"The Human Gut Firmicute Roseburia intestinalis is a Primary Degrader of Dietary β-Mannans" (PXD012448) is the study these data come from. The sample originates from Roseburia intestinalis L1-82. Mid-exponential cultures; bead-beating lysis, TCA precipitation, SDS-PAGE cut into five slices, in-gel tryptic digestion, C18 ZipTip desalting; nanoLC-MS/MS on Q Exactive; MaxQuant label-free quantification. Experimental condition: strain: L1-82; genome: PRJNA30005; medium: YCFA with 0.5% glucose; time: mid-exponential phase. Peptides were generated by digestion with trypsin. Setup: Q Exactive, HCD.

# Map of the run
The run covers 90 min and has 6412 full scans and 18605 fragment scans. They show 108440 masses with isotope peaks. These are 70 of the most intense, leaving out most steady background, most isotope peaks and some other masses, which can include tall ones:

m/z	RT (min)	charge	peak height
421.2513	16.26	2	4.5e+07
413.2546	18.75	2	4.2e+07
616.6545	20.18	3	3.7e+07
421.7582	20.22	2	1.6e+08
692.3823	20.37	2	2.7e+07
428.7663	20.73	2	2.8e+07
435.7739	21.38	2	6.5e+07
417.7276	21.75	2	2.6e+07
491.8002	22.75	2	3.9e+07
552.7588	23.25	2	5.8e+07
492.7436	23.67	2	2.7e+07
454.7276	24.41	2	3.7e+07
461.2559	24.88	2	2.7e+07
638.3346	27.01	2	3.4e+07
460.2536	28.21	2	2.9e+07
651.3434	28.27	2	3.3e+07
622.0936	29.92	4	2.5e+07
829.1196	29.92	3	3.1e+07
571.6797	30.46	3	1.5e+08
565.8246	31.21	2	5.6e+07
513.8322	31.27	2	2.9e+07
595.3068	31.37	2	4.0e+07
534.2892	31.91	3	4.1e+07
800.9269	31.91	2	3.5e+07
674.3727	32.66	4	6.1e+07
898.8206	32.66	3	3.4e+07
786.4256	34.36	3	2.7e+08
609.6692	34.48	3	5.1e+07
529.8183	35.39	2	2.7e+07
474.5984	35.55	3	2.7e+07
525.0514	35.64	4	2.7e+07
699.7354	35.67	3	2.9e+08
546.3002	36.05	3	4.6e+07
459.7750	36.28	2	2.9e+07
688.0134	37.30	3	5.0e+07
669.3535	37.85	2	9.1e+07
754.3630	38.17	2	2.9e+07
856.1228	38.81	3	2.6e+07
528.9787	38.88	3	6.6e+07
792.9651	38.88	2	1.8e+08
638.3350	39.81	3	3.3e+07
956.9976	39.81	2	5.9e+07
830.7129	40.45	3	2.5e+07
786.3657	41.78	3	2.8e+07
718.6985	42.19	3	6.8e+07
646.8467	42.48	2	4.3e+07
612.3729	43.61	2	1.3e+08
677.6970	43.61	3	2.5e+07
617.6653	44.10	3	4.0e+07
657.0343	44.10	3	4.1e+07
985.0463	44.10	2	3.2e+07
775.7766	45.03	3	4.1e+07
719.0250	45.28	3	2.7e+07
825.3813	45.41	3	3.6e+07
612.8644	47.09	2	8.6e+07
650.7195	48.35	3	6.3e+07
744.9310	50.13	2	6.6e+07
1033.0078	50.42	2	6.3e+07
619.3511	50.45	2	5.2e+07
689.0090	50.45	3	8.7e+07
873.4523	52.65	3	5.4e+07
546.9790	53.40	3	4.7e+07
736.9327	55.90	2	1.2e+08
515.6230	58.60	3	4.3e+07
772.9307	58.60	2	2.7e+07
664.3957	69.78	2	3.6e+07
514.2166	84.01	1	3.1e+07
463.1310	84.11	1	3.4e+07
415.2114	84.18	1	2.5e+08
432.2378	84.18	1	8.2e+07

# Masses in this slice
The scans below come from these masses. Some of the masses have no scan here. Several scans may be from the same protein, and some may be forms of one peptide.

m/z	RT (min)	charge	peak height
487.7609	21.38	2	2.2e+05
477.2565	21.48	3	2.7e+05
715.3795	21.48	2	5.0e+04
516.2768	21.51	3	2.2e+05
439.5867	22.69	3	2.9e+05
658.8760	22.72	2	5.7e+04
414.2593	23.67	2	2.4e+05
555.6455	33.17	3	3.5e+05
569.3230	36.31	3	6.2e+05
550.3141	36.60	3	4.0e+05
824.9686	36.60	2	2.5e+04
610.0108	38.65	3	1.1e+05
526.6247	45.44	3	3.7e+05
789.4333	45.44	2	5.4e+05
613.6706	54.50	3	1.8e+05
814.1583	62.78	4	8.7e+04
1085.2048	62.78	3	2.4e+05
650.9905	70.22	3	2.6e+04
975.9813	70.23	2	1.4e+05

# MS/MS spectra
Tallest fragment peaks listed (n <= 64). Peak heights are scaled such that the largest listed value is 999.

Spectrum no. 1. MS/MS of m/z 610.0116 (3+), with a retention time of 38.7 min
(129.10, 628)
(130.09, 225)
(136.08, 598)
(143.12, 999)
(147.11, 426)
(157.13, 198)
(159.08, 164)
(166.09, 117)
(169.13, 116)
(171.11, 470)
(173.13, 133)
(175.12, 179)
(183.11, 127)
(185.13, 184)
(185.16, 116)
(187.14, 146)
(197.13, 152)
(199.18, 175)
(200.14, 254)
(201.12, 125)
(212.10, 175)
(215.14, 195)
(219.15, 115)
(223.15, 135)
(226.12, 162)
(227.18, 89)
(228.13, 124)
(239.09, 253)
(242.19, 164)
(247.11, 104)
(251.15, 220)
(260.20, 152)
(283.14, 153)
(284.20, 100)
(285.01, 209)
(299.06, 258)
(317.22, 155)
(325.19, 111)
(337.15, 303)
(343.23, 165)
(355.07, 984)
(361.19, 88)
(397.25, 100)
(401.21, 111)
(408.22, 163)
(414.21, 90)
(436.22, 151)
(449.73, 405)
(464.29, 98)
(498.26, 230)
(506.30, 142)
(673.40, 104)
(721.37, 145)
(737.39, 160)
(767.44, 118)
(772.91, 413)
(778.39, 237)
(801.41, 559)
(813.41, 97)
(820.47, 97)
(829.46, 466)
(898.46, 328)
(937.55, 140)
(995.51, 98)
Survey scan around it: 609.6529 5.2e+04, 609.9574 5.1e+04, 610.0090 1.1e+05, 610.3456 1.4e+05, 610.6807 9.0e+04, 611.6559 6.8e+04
Annotation: 147.11 y1 +K, 260.20 y2 +I, 317.22 y3 +G, 464.29 y4 +F, 721.37 y6 +PC[Carbamidomethyl], 361.19 y6++, 778.39 y7 +G, 737.39 y13++, 772.91 y14++ +A, 829.46 y15++ +I, 171.11 b2 +AV, 284.20 b3 +I, 937.55 b9, 129.10 y1-H2O, 130.09 y1-NH3, 242.19 y2-H2O, 143.12 a2
First choice: AVIALREPSLGPC[Carbamidomethyl]FGIK
Match probability: 99%
From: Formate--tetrahydrofolate ligase (fhs, C7GE64)

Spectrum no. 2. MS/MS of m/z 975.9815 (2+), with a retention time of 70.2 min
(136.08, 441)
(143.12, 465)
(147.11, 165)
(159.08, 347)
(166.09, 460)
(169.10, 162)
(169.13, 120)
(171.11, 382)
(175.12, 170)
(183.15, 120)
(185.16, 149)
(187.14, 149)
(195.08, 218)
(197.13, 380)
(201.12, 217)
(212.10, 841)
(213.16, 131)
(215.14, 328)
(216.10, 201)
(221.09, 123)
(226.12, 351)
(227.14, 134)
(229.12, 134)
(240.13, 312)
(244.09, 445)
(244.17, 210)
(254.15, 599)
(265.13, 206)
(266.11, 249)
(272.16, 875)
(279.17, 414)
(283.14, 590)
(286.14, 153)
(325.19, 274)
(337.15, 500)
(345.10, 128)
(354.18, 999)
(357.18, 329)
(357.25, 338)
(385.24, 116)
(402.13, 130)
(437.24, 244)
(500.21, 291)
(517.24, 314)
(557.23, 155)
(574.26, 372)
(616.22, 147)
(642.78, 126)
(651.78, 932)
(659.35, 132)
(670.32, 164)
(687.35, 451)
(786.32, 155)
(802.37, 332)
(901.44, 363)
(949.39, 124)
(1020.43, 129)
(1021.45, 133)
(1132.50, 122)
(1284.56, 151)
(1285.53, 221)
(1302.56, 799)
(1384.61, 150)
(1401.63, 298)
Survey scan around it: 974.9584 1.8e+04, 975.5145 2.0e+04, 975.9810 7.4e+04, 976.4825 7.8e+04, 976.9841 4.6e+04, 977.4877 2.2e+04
Annotation: 166.09 y1 +F, 279.17 y2 +L, 437.24 y4 +TG, 212.10 b2 +NP, 283.14 b3 +A, 354.18 b4 +A, 517.24 b5 +Y, 574.26 b6 +G, 687.35 b7 +I, 802.37 b8 +D, 901.44 b9 +V, 1302.56 b13, 1401.63 b14 +V, 195.08 b2-NH3, 265.13 b3-H2O, 266.11 b3-NH3, 337.15 b4-NH3, 500.21 b5-NH3, 557.23 b6-NH3, 670.32 b7-NH3, 1284.56 b13-H2O, 1285.53 b13-NH3, 1384.61 b14-NH3, 659.35 a7, 143.12 internal GI-CO, 159.08 internal TG, 169.10 internal PA, 171.11 internal GI, 185.16 internal VI-CO, 187.14 internal IT-CO, 197.13 internal IT-H2O, 201.12 internal ID-CO, 213.16 internal VI, 215.14 internal IT, 221.09 internal YG, 229.12 internal ID, 240.13 internal PAA, 254.15 internal ITG-H2O, 272.16 internal ITG, 286.14 internal GID, 345.10 internal DDN, 385.24 internal ITGL, 402.13 internal DDNG, 136.08 imm. Y
First choice: NPAAYGIDVDDNGVITGLF
Match probability: 99%
From: Formate--tetrahydrofolate ligase (fhs, C7GE64)

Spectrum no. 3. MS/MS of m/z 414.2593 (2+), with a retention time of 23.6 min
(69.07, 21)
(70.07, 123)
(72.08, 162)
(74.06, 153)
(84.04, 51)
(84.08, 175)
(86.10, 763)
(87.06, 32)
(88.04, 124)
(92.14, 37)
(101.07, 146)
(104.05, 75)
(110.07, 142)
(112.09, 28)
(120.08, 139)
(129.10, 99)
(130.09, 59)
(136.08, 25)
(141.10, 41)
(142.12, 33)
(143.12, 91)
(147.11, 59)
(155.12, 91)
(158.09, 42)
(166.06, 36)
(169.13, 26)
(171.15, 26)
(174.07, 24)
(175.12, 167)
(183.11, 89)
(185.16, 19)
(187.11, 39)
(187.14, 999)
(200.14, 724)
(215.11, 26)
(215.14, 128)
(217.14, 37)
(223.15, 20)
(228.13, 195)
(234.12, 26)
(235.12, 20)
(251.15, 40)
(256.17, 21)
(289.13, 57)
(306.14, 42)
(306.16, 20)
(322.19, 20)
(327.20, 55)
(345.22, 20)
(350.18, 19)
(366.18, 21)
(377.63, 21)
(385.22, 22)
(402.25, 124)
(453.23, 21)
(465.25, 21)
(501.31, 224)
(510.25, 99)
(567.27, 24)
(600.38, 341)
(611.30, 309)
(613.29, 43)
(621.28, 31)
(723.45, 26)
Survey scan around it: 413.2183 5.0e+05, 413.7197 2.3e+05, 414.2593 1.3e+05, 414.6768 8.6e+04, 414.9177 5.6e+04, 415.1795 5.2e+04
Annotation: 175.12 y1 +R, 345.22 y3 +LG, 402.25 y4 +G, 501.31 y5 +V, 600.38 y6 +V, 228.13 b2 +NI, 327.20 b3 +V, 158.09 y1-NH3, 215.11 y2-NH3, 385.22 y4-NH3, 87.06 a1, 200.14 a2, 256.17 internal VVG, 72.08 imm. V, 86.10 imm. L/I, 112.09 imm. R-NH3
First choice: NIVVGLGR
Match probability: 98%
From: Formate--tetrahydrofolate ligase (fhs, C7GE64)

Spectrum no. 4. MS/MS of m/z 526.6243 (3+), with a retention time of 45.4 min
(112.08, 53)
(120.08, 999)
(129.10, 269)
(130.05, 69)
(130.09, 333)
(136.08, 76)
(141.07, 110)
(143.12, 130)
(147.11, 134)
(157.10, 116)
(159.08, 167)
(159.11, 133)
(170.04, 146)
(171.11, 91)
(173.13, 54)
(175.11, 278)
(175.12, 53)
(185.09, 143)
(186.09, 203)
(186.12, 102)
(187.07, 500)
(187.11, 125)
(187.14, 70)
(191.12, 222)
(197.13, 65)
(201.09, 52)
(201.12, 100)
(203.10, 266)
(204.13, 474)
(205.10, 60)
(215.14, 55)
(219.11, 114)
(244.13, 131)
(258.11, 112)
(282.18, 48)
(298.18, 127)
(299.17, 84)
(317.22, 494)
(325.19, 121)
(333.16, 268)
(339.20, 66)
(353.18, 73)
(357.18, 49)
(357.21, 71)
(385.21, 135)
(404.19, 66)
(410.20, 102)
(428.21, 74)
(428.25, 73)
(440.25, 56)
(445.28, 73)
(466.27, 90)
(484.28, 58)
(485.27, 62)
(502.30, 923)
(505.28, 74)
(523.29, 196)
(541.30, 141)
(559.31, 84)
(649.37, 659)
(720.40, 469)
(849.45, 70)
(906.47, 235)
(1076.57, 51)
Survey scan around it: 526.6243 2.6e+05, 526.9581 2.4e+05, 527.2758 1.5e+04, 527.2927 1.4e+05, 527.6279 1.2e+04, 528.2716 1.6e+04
Annotation: 147.11 y1 +K, 204.13 y2 +G, 317.22 y3 +L, 159.11 y3++, 445.28 y4 +Q, 502.30 y5 +G, 649.37 y6 +F, 325.19 y6++, 720.40 y7 +A, 849.45 y8 +E, 906.47 y9 +G, 203.10 b2 +TT, 559.31 b6, 1076.57 b11, 129.10 y1-H2O, 130.09 y1-NH3, 186.12 y2-H2O, 187.11 y2-NH3, 428.25 y4-NH3, 485.27 y5-NH3, 185.09 b2-H2O, 298.18 b3-H2O, 385.21 b4-H2O, 484.28 b5-H2O, 541.30 b6-H2O, 175.11 a2, 143.12 internal GL-CO, 157.10 internal VG, 159.08 internal GE-CO, 171.11 internal GL, 173.13 internal IS-CO, 186.09 internal GQ, 187.07 internal GE, 187.14 internal TI-CO, 191.12 internal AF-CO, 197.13 internal TI-H2O, 201.09 internal EA, 201.12 internal IS, 205.10 internal FG, 215.14 internal TI, 219.11 internal AF, 244.13 internal SVG, 258.11 internal GEA, 299.17 internal GQL, 333.16 internal FGQ, 357.18 internal GLGE, 357.21 internal ISVG, 404.19 internal AFGQ, 120.08 imm. F
First choice: TTISVGLGEAFGQLGK
Match probability: 99%
From: Formate--tetrahydrofolate ligase (fhs, C7GE64)

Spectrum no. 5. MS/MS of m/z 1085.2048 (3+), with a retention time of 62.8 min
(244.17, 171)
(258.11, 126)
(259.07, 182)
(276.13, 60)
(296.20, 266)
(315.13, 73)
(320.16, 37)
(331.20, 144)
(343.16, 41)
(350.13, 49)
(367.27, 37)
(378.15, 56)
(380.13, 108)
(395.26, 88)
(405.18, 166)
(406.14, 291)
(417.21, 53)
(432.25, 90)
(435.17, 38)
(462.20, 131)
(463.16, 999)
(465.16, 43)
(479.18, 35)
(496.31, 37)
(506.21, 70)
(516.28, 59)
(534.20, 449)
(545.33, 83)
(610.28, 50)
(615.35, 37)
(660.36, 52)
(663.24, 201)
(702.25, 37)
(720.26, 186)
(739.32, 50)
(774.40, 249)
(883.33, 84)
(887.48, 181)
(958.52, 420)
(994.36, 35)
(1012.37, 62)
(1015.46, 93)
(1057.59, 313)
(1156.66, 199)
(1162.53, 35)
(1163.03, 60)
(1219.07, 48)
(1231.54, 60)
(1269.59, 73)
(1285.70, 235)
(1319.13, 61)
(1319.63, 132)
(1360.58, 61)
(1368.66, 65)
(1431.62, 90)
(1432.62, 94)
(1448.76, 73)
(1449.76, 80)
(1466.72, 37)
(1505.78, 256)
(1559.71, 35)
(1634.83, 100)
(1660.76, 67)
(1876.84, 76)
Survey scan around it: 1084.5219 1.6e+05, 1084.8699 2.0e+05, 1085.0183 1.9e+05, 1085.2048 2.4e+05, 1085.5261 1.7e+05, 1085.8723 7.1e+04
Annotation: 610.28 y4, 739.32 y5 +E, 1015.46 y7 +YI, 1231.54 y9 +TD, 1360.58 y10 +E, 1431.62 y11 +A, 1559.71 y12 +K, 1660.76 y13 +T, 1876.84 y15 +TD, 1162.53 y19++, 1219.07 y20++ +L, 1269.59 y21++ +T, 1319.13 y22++ +V, 1368.66 y23++ +V, 1466.72 y25++ +PV, 320.16 b3 +YGV, 417.21 b4 +P, 516.28 b5 +V, 615.35 b6 +V, 1163.03 y19++ isotope, 1319.63 y22++ isotope, 1432.62 y11 isotope
First choice: YGVPVVVTLNSFVTDTKAETDYIEQFC[Carbamidomethyl]R selected as M+2
Match probability: 90%
From: Formate--tetrahydrofolate ligase (fhs, C7GE64)

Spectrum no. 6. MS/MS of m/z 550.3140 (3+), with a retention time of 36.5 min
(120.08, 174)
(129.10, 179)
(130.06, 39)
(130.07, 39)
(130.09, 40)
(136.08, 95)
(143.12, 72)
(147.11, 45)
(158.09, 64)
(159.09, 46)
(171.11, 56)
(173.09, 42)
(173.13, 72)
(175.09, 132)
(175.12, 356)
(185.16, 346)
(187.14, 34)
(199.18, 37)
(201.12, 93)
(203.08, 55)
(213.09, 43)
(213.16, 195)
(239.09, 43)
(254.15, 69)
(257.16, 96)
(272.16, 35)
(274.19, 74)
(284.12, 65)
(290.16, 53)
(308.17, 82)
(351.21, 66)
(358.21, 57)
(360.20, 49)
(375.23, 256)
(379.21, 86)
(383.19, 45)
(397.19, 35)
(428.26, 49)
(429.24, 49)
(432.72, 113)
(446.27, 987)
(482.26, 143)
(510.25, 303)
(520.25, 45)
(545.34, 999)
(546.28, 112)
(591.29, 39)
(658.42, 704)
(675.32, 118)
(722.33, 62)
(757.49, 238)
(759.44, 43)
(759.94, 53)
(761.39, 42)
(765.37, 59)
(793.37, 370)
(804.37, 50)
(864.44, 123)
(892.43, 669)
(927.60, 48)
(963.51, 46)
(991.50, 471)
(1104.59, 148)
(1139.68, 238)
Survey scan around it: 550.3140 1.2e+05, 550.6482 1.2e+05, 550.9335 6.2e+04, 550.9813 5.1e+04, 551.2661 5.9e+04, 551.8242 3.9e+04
Annotation: 175.12 y1 +R, 274.19 y2 +V, 375.23 y3 +T, 446.27 y4 +A, 545.34 y5 +V, 658.42 y6 +L, 757.49 y7 +V, 927.60 y9 +AV, 1139.68 y11 +PD, 759.44 y15++, 203.08 b2 +MA, 510.25 b5 +GLH, 722.33 b7 +PD, 793.37 b8 +A, 397.19 b8++, 892.43 b9 +V, 991.50 b10 +V, 1104.59 b11 +L, 158.09 y1-NH3, 257.16 y2-NH3, 358.21 y3-NH3, 428.26 y4-H2O, 429.24 y4-NH3, 175.09 a2, 482.26 a5, 765.37 a8, 864.44 a9, 963.51 a10, 143.12 internal GL-CO, 171.11 internal GL, 173.09 internal AT, 173.13 internal TV-CO, 201.12 internal TV, 213.09 internal PD, 254.15 internal VAT-H2O, 272.16 internal VAT, 284.12 internal PDA, 308.17 internal GLH, 379.21 internal AGLH, 383.19 internal PDAV, 759.94 y15++ isotope
First choice: MAGLHPDAVVLVATVR
Match probability: 99%
From: Formate--tetrahydrofolate ligase (fhs, C7GE64)
Further peaks fit a co-eluting peptide: IVFTAEDAEEWNAR (3+, m/z 550.93): 213.16 b2, 360.20 y3, 546.28 y4, 675.32 y5, 804.37 y6

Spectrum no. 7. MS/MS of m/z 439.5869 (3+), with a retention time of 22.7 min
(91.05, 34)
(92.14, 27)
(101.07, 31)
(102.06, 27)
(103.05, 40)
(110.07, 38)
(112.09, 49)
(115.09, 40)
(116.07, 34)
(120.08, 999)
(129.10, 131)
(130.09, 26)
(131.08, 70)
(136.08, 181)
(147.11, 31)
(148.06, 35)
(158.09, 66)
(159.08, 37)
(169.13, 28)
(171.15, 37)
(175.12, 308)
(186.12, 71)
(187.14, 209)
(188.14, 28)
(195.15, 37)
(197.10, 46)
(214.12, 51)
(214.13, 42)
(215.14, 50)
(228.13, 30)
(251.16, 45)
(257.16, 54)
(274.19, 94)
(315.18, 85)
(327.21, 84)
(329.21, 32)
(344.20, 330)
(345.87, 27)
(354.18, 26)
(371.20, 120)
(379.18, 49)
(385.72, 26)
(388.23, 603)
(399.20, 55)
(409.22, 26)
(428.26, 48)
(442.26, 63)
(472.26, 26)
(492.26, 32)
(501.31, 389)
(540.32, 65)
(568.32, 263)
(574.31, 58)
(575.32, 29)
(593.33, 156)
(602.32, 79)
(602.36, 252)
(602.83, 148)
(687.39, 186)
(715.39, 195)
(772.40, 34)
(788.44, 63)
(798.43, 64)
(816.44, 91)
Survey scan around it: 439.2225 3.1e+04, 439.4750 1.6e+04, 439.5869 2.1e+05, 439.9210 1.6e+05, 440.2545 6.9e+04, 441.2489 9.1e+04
Annotation: 175.12 y1 +R, 274.19 y2 +V, 388.23 y3 +N, 501.31 y4 +I, 251.16 y4++, 602.36 y5 +T, 327.21 b3 +LGR, 568.32 b6 +PSG, 715.39 b7 +F, 816.44 b8 +T, 158.09 y1-NH3, 257.16 y2-NH3, 371.20 y3-NH3, 788.44 y7-H2O, 593.33 y11-H2O++, 798.43 b8-H2O, 540.32 a6, 687.39 a7, 186.12 internal NV-CO, 187.14 internal TI-CO, 214.12 internal NV, 214.13 internal GR, 215.14 internal TI, 228.13 internal IN, 112.09 imm. R-NH3, 120.08 imm. F
First choice: LGRPSGFTINVR
Match probability: 99%
From: Formate--tetrahydrofolate ligase (fhs, C7GE64)

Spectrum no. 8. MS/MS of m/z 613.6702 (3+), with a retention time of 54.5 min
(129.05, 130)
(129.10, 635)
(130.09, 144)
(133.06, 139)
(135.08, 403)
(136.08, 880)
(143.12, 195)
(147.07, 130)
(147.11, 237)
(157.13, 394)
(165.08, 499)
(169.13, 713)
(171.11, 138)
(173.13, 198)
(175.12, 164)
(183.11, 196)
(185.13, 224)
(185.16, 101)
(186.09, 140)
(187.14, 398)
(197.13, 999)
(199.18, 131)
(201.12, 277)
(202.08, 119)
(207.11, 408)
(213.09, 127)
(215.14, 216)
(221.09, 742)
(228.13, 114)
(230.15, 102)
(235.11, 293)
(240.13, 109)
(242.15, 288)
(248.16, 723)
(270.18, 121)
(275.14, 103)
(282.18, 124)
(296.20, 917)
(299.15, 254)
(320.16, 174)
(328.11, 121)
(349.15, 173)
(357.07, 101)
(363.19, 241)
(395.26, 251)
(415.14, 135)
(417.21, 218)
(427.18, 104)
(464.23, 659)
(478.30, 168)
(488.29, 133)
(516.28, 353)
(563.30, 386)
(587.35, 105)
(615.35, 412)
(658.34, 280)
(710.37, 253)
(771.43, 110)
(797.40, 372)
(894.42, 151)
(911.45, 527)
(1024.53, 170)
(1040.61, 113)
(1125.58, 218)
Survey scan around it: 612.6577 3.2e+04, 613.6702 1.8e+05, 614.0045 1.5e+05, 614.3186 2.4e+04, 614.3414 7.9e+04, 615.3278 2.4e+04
Annotation: 147.11 y1 +K, 248.16 y2 +T, 363.19 y3 +D, 464.23 y4 +T, 563.30 y5 +V, 710.37 y6 +F, 797.40 y7 +S, 911.45 y8 +N, 1024.53 y9 +L, 1125.58 y10 +T, 221.09 b2 +YG, 320.16 b3 +V, 417.21 b4 +P, 516.28 b5 +V, 615.35 b6 +V, 129.10 y1-H2O, 130.09 y1-NH3, 230.15 y2-H2O, 894.42 y8-NH3, 488.29 a5, 587.35 a6, 296.20 internal VPV, 349.15 internal NSF, 395.26 internal VPVV, 136.08 imm. Y
First choice: YGVPVVVTLNSFVTDTK
Match probability: 99%
From: Formate--tetrahydrofolate ligase (fhs, C7GE64)

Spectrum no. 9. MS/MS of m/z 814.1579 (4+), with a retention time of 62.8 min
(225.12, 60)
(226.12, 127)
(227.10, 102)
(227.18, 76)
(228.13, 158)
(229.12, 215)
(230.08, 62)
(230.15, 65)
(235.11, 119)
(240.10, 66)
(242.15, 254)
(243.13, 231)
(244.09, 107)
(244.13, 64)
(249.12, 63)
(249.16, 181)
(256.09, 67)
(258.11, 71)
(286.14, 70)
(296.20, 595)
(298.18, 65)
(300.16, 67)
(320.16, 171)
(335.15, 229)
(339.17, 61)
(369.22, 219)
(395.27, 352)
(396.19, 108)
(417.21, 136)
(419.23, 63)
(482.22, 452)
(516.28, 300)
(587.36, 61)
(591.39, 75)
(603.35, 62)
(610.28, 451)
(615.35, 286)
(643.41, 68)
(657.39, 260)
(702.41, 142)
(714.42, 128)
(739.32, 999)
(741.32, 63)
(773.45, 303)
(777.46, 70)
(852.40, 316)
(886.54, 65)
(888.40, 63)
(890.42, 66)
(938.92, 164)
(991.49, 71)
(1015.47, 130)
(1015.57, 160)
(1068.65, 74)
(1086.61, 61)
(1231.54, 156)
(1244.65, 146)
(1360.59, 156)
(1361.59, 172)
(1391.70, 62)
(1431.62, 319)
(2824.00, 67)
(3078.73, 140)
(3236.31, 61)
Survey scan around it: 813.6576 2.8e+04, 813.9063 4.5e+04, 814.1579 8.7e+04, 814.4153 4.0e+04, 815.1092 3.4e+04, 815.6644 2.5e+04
Annotation: 335.15 y2 +C[Carbamidomethyl]R, 482.22 y3 +F, 610.28 y4 +Q, 739.32 y5 +E, 852.40 y6 +I, 1015.47 y7 +Y, 1231.54 y9 +TD, 1360.59 y10 +E, 1431.62 y11 +A, 888.40 y14++ +DTK, 938.92 y15++ +T, 320.16 b3 +YGV, 417.21 b4 +P, 516.28 b5 +V, 615.35 b6 +V, 714.42 b7 +V, 587.36 a6, 225.12 internal IE-H2O, 228.13 internal LN, 230.15 internal TK, 235.11 internal SF, 240.10 internal EQ-H2O, 243.13 internal IE, 258.11 internal EQ, 296.20 internal VPV, 395.27 internal VPVV, 1361.59 y10 isotope
First choice: YGVPVVVTLNSFVTDTKAETDYIEQFC[Carbamidomethyl]R selected as M+2
Match probability: 95%
Competing matches: YGVPVVVTLN[Deamidated]SFVTDTKAETDYIEQFC[Carbamidomethyl]R selected as M+1 (confidence 5%)
Deamidation and a 13C precursor both add about 1 Da.
From: Formate--tetrahydrofolate ligase (fhs, C7GE64)

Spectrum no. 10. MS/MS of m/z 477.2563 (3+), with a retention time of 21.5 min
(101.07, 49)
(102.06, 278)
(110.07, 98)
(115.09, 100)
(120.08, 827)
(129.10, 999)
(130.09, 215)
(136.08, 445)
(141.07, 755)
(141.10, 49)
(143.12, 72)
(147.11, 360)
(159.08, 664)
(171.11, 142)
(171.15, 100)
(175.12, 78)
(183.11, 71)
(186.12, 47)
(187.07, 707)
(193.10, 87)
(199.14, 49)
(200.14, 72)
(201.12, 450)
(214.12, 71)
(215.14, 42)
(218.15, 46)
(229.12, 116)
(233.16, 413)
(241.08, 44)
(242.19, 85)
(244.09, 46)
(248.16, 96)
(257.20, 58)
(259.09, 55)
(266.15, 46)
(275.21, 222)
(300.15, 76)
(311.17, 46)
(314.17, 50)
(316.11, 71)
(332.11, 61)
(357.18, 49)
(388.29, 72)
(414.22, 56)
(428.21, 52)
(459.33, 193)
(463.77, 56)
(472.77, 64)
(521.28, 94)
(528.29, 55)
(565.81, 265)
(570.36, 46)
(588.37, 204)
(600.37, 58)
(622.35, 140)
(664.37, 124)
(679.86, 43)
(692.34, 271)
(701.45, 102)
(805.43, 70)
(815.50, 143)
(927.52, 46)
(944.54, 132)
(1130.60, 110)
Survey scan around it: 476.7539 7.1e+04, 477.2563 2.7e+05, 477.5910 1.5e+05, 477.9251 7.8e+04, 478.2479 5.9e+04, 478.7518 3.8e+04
Annotation: 147.11 y1 +K, 275.21 y2 +K, 388.29 y3 +L, 459.33 y4 +A, 588.37 y5 +E, 701.45 y6 +L, 815.50 y7 +N, 944.54 y8 +E, 472.77 y8++, 1130.60 y10 +GE, 565.81 y10++, 622.35 y11++ +L, 679.86 y12++ +D, 187.07 b2 +AD, 300.15 b3 +L, 357.18 b4 +G, 129.10 y1-H2O, 130.09 y1-NH3, 257.20 y2-H2O, 570.36 y5-H2O, 463.77 y8-H2O++, 528.29 y9-H2O++, 159.08 a2, 314.17 internal LEA, 316.11 internal GEE, 428.21 internal NLEA, 102.06 imm. E
First choice: ADLGEENLEALKK
Match probability: 99%
From: Formate--tetrahydrofolate ligase (fhs, C7GE64)

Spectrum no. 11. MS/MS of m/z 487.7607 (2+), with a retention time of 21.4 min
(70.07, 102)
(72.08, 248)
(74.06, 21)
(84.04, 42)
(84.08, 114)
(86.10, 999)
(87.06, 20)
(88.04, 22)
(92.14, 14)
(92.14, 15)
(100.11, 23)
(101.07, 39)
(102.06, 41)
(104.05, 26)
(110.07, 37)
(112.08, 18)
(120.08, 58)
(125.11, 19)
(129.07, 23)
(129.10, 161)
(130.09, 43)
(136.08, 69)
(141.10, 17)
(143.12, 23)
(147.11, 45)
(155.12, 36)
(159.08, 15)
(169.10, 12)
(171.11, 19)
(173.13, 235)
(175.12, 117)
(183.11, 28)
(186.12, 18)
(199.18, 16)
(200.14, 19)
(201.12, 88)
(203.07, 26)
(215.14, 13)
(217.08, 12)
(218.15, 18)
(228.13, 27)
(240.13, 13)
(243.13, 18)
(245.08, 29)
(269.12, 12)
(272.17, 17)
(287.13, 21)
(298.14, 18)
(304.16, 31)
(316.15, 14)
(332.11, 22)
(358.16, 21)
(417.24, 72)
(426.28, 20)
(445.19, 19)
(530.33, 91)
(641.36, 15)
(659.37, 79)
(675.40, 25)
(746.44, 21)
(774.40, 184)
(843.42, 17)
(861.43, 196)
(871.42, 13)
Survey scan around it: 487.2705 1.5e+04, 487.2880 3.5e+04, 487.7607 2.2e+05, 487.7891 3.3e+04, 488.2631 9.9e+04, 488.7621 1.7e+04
Annotation: 175.12 y1 +R, 304.16 y2 +E, 417.24 y3 +I, 530.33 y4 +L, 659.37 y5 +E, 774.40 y6 +D, 861.43 y7 +S, 201.12 b2 +LS, 316.15 b3 +D, 445.19 b4 +E, 287.13 y2-NH3, 641.36 y5-H2O, 843.42 y7-H2O, 183.11 b2-H2O, 298.14 b3-H2O, 173.13 a2, 203.07 internal SD, 215.14 internal EL-CO, 217.08 internal DE-CO, 243.13 internal EL, 245.08 internal DE, 332.11 internal SDE, 358.16 internal DEL, 84.04 imm. E-H2O, 86.10 imm. L/I, 88.04 imm. D, 102.06 imm. E
First choice: LSDELIER
Match probability: 99%
From: Formate--tetrahydrofolate ligase (fhs, C7GE64)

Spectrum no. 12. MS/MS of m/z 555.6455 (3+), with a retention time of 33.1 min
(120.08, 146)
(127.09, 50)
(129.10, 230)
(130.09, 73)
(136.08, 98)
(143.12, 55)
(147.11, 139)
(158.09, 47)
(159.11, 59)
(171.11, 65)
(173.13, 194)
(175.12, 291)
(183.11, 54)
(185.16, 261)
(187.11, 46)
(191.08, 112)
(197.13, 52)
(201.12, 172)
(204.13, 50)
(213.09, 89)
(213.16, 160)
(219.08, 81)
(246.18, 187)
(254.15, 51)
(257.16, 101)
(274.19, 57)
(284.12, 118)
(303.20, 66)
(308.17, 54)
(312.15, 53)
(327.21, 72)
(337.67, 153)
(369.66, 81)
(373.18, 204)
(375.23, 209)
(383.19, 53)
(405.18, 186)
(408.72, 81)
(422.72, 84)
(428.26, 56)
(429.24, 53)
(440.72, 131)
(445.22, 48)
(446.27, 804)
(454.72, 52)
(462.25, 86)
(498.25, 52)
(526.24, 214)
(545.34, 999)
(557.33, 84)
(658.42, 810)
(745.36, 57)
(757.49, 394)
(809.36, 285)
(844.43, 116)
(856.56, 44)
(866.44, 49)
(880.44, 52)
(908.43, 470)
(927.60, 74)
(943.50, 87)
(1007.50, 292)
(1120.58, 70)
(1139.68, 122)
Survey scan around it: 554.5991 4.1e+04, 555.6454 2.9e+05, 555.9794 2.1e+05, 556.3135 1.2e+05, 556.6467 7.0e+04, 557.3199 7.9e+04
Against scan 6, this peptide measures about 15.99 Da heavier. Shared peaks include scan 6's y2, y3, y4, y5, y6, y7, y9 and y11. Moved by the same mass, divided by the ion's charge: that scan's b2 to 219.08, b5 to 526.24, b8 to 809.36, b8++ to 405.18, b9 to 908.43.
Annotation: 175.12 y1 +R, 274.19 y2 +V, 375.23 y3 +T, 446.27 y4 +A, 545.34 y5 +V, 658.42 y6 +L, 757.49 y7 +V, 856.56 y8 +V, 927.60 y9 +A, 1139.68 y11 +PD, 219.08 b2 +M[Oxidation]A, 526.24 b5 +GLH, 312.15 b6++ +P, 369.66 b7++ +D, 809.36 b8 +A, 405.18 b8++, 908.43 b9 +V, 454.72 b9++, 1007.50 b10 +V, 1120.58 b11 +L, 158.09 y1-NH3, 257.16 y2-NH3, 428.26 y4-H2O, 429.24 y4-NH3, 462.25 b5-CH4SO, 745.36 b8-CH4SO, 844.43 b9-CH4SO, 943.50 b10-CH4SO, 191.08 a2, 498.25 a5, 880.44 a9, 143.12 internal GL-CO, 171.11 internal GL, 173.13 internal TV-CO, 183.11 internal TV-H2O, 185.16 internal VL-CO, 201.12 internal TV, 213.09 internal PD, 213.16 internal VL, 284.12 internal PDA, 308.17 internal GLH, 383.19 internal PDAV
First choice: M[Oxidation]AGLHPDAVVLVATVR
Match probability: 99%
From: Formate--tetrahydrofolate ligase (fhs, C7GE64)

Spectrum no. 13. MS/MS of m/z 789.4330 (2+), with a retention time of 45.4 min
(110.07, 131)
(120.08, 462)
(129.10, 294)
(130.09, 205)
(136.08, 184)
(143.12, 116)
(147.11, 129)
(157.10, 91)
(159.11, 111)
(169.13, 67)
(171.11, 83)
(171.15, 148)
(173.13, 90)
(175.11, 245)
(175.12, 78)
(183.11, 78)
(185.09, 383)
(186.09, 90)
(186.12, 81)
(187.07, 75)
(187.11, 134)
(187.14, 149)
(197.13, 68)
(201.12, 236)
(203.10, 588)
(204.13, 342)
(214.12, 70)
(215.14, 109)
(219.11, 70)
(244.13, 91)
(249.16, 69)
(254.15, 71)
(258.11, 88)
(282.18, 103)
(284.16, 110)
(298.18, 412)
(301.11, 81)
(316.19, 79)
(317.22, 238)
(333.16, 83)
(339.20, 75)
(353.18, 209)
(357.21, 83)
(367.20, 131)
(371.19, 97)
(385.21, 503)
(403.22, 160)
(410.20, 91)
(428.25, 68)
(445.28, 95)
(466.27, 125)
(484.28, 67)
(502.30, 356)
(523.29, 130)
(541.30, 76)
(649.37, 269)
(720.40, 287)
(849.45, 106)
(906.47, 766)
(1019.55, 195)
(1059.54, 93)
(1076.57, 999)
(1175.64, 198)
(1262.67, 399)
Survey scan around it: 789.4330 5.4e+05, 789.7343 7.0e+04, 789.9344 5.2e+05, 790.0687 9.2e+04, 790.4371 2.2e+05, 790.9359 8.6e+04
The same neutral mass as scan 4, at another charge and at about the same time. Shared peaks include that scan's y2, y3, y4, y5, y6, y7, y8 and y9.
Annotation: 147.11 y1 +K, 204.13 y2 +G, 317.22 y3 +L, 445.28 y4 +Q, 502.30 y5 +G, 649.37 y6 +F, 720.40 y7 +A, 849.45 y8 +E, 906.47 y9 +G, 1019.55 y10 +L, 1175.64 y12 +VG, 1262.67 y13 +S, 203.10 b2 +TT, 316.19 b3 +I, 403.22 b4 +S, 129.10 y1-H2O, 130.09 y1-NH3, 186.12 y2-H2O, 187.11 y2-NH3, 428.25 y4-NH3, 1059.54 y11-NH3, 185.09 b2-H2O, 298.18 b3-H2O, 385.21 b4-H2O, 484.28 b5-H2O, 541.30 b6-H2O, 175.11 a2, 143.12 internal GL-CO, 157.10 internal VG, 171.11 internal GL, 173.13 internal IS-CO, 183.11 internal IS-H2O, 186.09 internal GQ, 187.07 internal GE, 187.14 internal TI-CO, 197.13 internal TI-H2O, 201.12 internal IS, 215.14 internal TI, 219.11 internal AF, 244.13 internal SVG, 258.11 internal GEA, 333.16 internal FGQ, 357.21 internal ISVG, 371.19 internal LGEA, 120.08 imm. F
First choice: TTISVGLGEAFGQLGK
Match probability: 99%
From: Formate--tetrahydrofolate ligase (fhs, C7GE64)

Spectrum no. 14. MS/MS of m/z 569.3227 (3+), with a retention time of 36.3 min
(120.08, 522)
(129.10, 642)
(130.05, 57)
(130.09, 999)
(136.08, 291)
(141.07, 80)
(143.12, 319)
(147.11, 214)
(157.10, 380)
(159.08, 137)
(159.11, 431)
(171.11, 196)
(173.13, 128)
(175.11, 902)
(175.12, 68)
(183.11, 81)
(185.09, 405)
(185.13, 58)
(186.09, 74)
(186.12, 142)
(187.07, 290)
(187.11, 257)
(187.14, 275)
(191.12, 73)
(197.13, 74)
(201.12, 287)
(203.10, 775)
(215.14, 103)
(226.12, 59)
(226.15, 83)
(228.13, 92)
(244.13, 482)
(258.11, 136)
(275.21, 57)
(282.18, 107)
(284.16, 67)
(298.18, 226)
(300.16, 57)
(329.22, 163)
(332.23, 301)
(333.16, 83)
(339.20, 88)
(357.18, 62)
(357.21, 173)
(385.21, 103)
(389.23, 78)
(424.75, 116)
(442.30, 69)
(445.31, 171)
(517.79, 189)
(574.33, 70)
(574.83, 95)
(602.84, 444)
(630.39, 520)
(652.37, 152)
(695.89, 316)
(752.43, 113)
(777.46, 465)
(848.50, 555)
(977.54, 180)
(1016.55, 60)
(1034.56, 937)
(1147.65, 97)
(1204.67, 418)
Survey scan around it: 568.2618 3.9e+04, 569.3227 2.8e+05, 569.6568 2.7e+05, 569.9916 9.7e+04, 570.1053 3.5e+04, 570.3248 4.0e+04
Against scan 13, the neutral mass is about 128.09 Da heavier. Recurring here: that scan's b2 and y1. Moved by the same mass: that scan's y2 to 332.23 (y3 here), y3 to 445.31 (y4 here), y5 to 630.39 (y6 here), y6 to 777.46 (y7 here), y7 to 848.50 (y8 here).
Annotation: 147.11 y1 +K, 275.21 y2 +K, 332.23 y3 +G, 445.31 y4 +L, 630.39 y6 +GQ, 777.46 y7 +F, 389.23 y7++, 848.50 y8 +A, 424.75 y8++, 977.54 y9 +E, 1034.56 y10 +G, 517.79 y10++, 1147.65 y11 +L, 574.33 y11++, 1204.67 y12 +G, 602.84 y12++, 652.37 y13++ +V, 695.89 y14++ +S, 752.43 y15++ +I, 203.10 b2 +TT, 129.10 y1-H2O, 130.09 y1-NH3, 1016.55 y10-H2O, 185.09 b2-H2O, 298.18 b3-H2O, 385.21 b4-H2O, 175.11 a2, 143.12 internal GL-CO, 157.10 internal VG, 159.08 internal GE-CO, 159.11 internal SV-CO, 171.11 internal GL, 173.13 internal IS-CO, 183.11 internal IS-H2O, 186.09 internal GQ, 186.12 internal GK, 187.07 internal GE, 187.11 internal SV, 187.14 internal TI-CO, 197.13 internal TI-H2O, 201.12 internal IS, 215.14 internal TI, 226.12 internal SVG-H2O, 228.13 internal GLG, 244.13 internal SVG, 258.11 internal GEA, 300.16 internal LGE, 333.16 internal FGQ, 357.18 internal GLGE, 357.21 internal ISVG, 120.08 imm. F, 574.83 y11++ isotope
First choice: TTISVGLGEAFGQLGKK
Match probability: 99%
From: Formate--tetrahydrofolate ligase (fhs, C7GE64)

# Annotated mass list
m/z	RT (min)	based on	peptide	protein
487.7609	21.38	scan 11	LSDELIER	fhs
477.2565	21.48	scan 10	ADLGEENLEALKK	fhs
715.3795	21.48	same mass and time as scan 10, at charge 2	ADLGEENLEALKK	fhs
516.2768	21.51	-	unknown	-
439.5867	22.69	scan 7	LGRPSGFTINVR	fhs
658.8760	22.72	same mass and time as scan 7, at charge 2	LGRPSGFTINVR	fhs
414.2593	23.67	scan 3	NIVVGLGR	fhs
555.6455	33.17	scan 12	M[Oxidation]AGLHPDAVVLVATVR	fhs
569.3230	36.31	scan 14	TTISVGLGEAFGQLGKK	fhs
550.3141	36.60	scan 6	MAGLHPDAVVLVATVR	fhs
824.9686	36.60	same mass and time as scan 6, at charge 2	MAGLHPDAVVLVATVR	fhs
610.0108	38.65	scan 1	AVIALREPSLGPC[Carbamidomethyl]FGIK	fhs
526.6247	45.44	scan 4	TTISVGLGEAFGQLGK	fhs
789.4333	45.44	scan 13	TTISVGLGEAFGQLGK	fhs
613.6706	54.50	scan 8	YGVPVVVTLNSFVTDTK	fhs
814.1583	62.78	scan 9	YGVPVVVTLNSFVTDTKAETDYIEQFC[Carbamidomethyl]R selected as M+2	fhs
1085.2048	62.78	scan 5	YGVPVVVTLNSFVTDTKAETDYIEQFC[Carbamidomethyl]R selected as M+2	fhs
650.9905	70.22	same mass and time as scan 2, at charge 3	NPAAYGIDVDDNGVITGLF	fhs
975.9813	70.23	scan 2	NPAAYGIDVDDNGVITGLF	fhs

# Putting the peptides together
- Scans 1, 2, 3, 4, 5, 6, 7, 8, 9, 10, 11, 12, 13 and 14: 11 peptides of Formate--tetrahydrofolate ligase (fhs, C7GE64). These scans cover residues 40-47, 72-105, 176-183, 317-332, 343-355, 370-397, 500-511 and 538-556 of its 556 residues.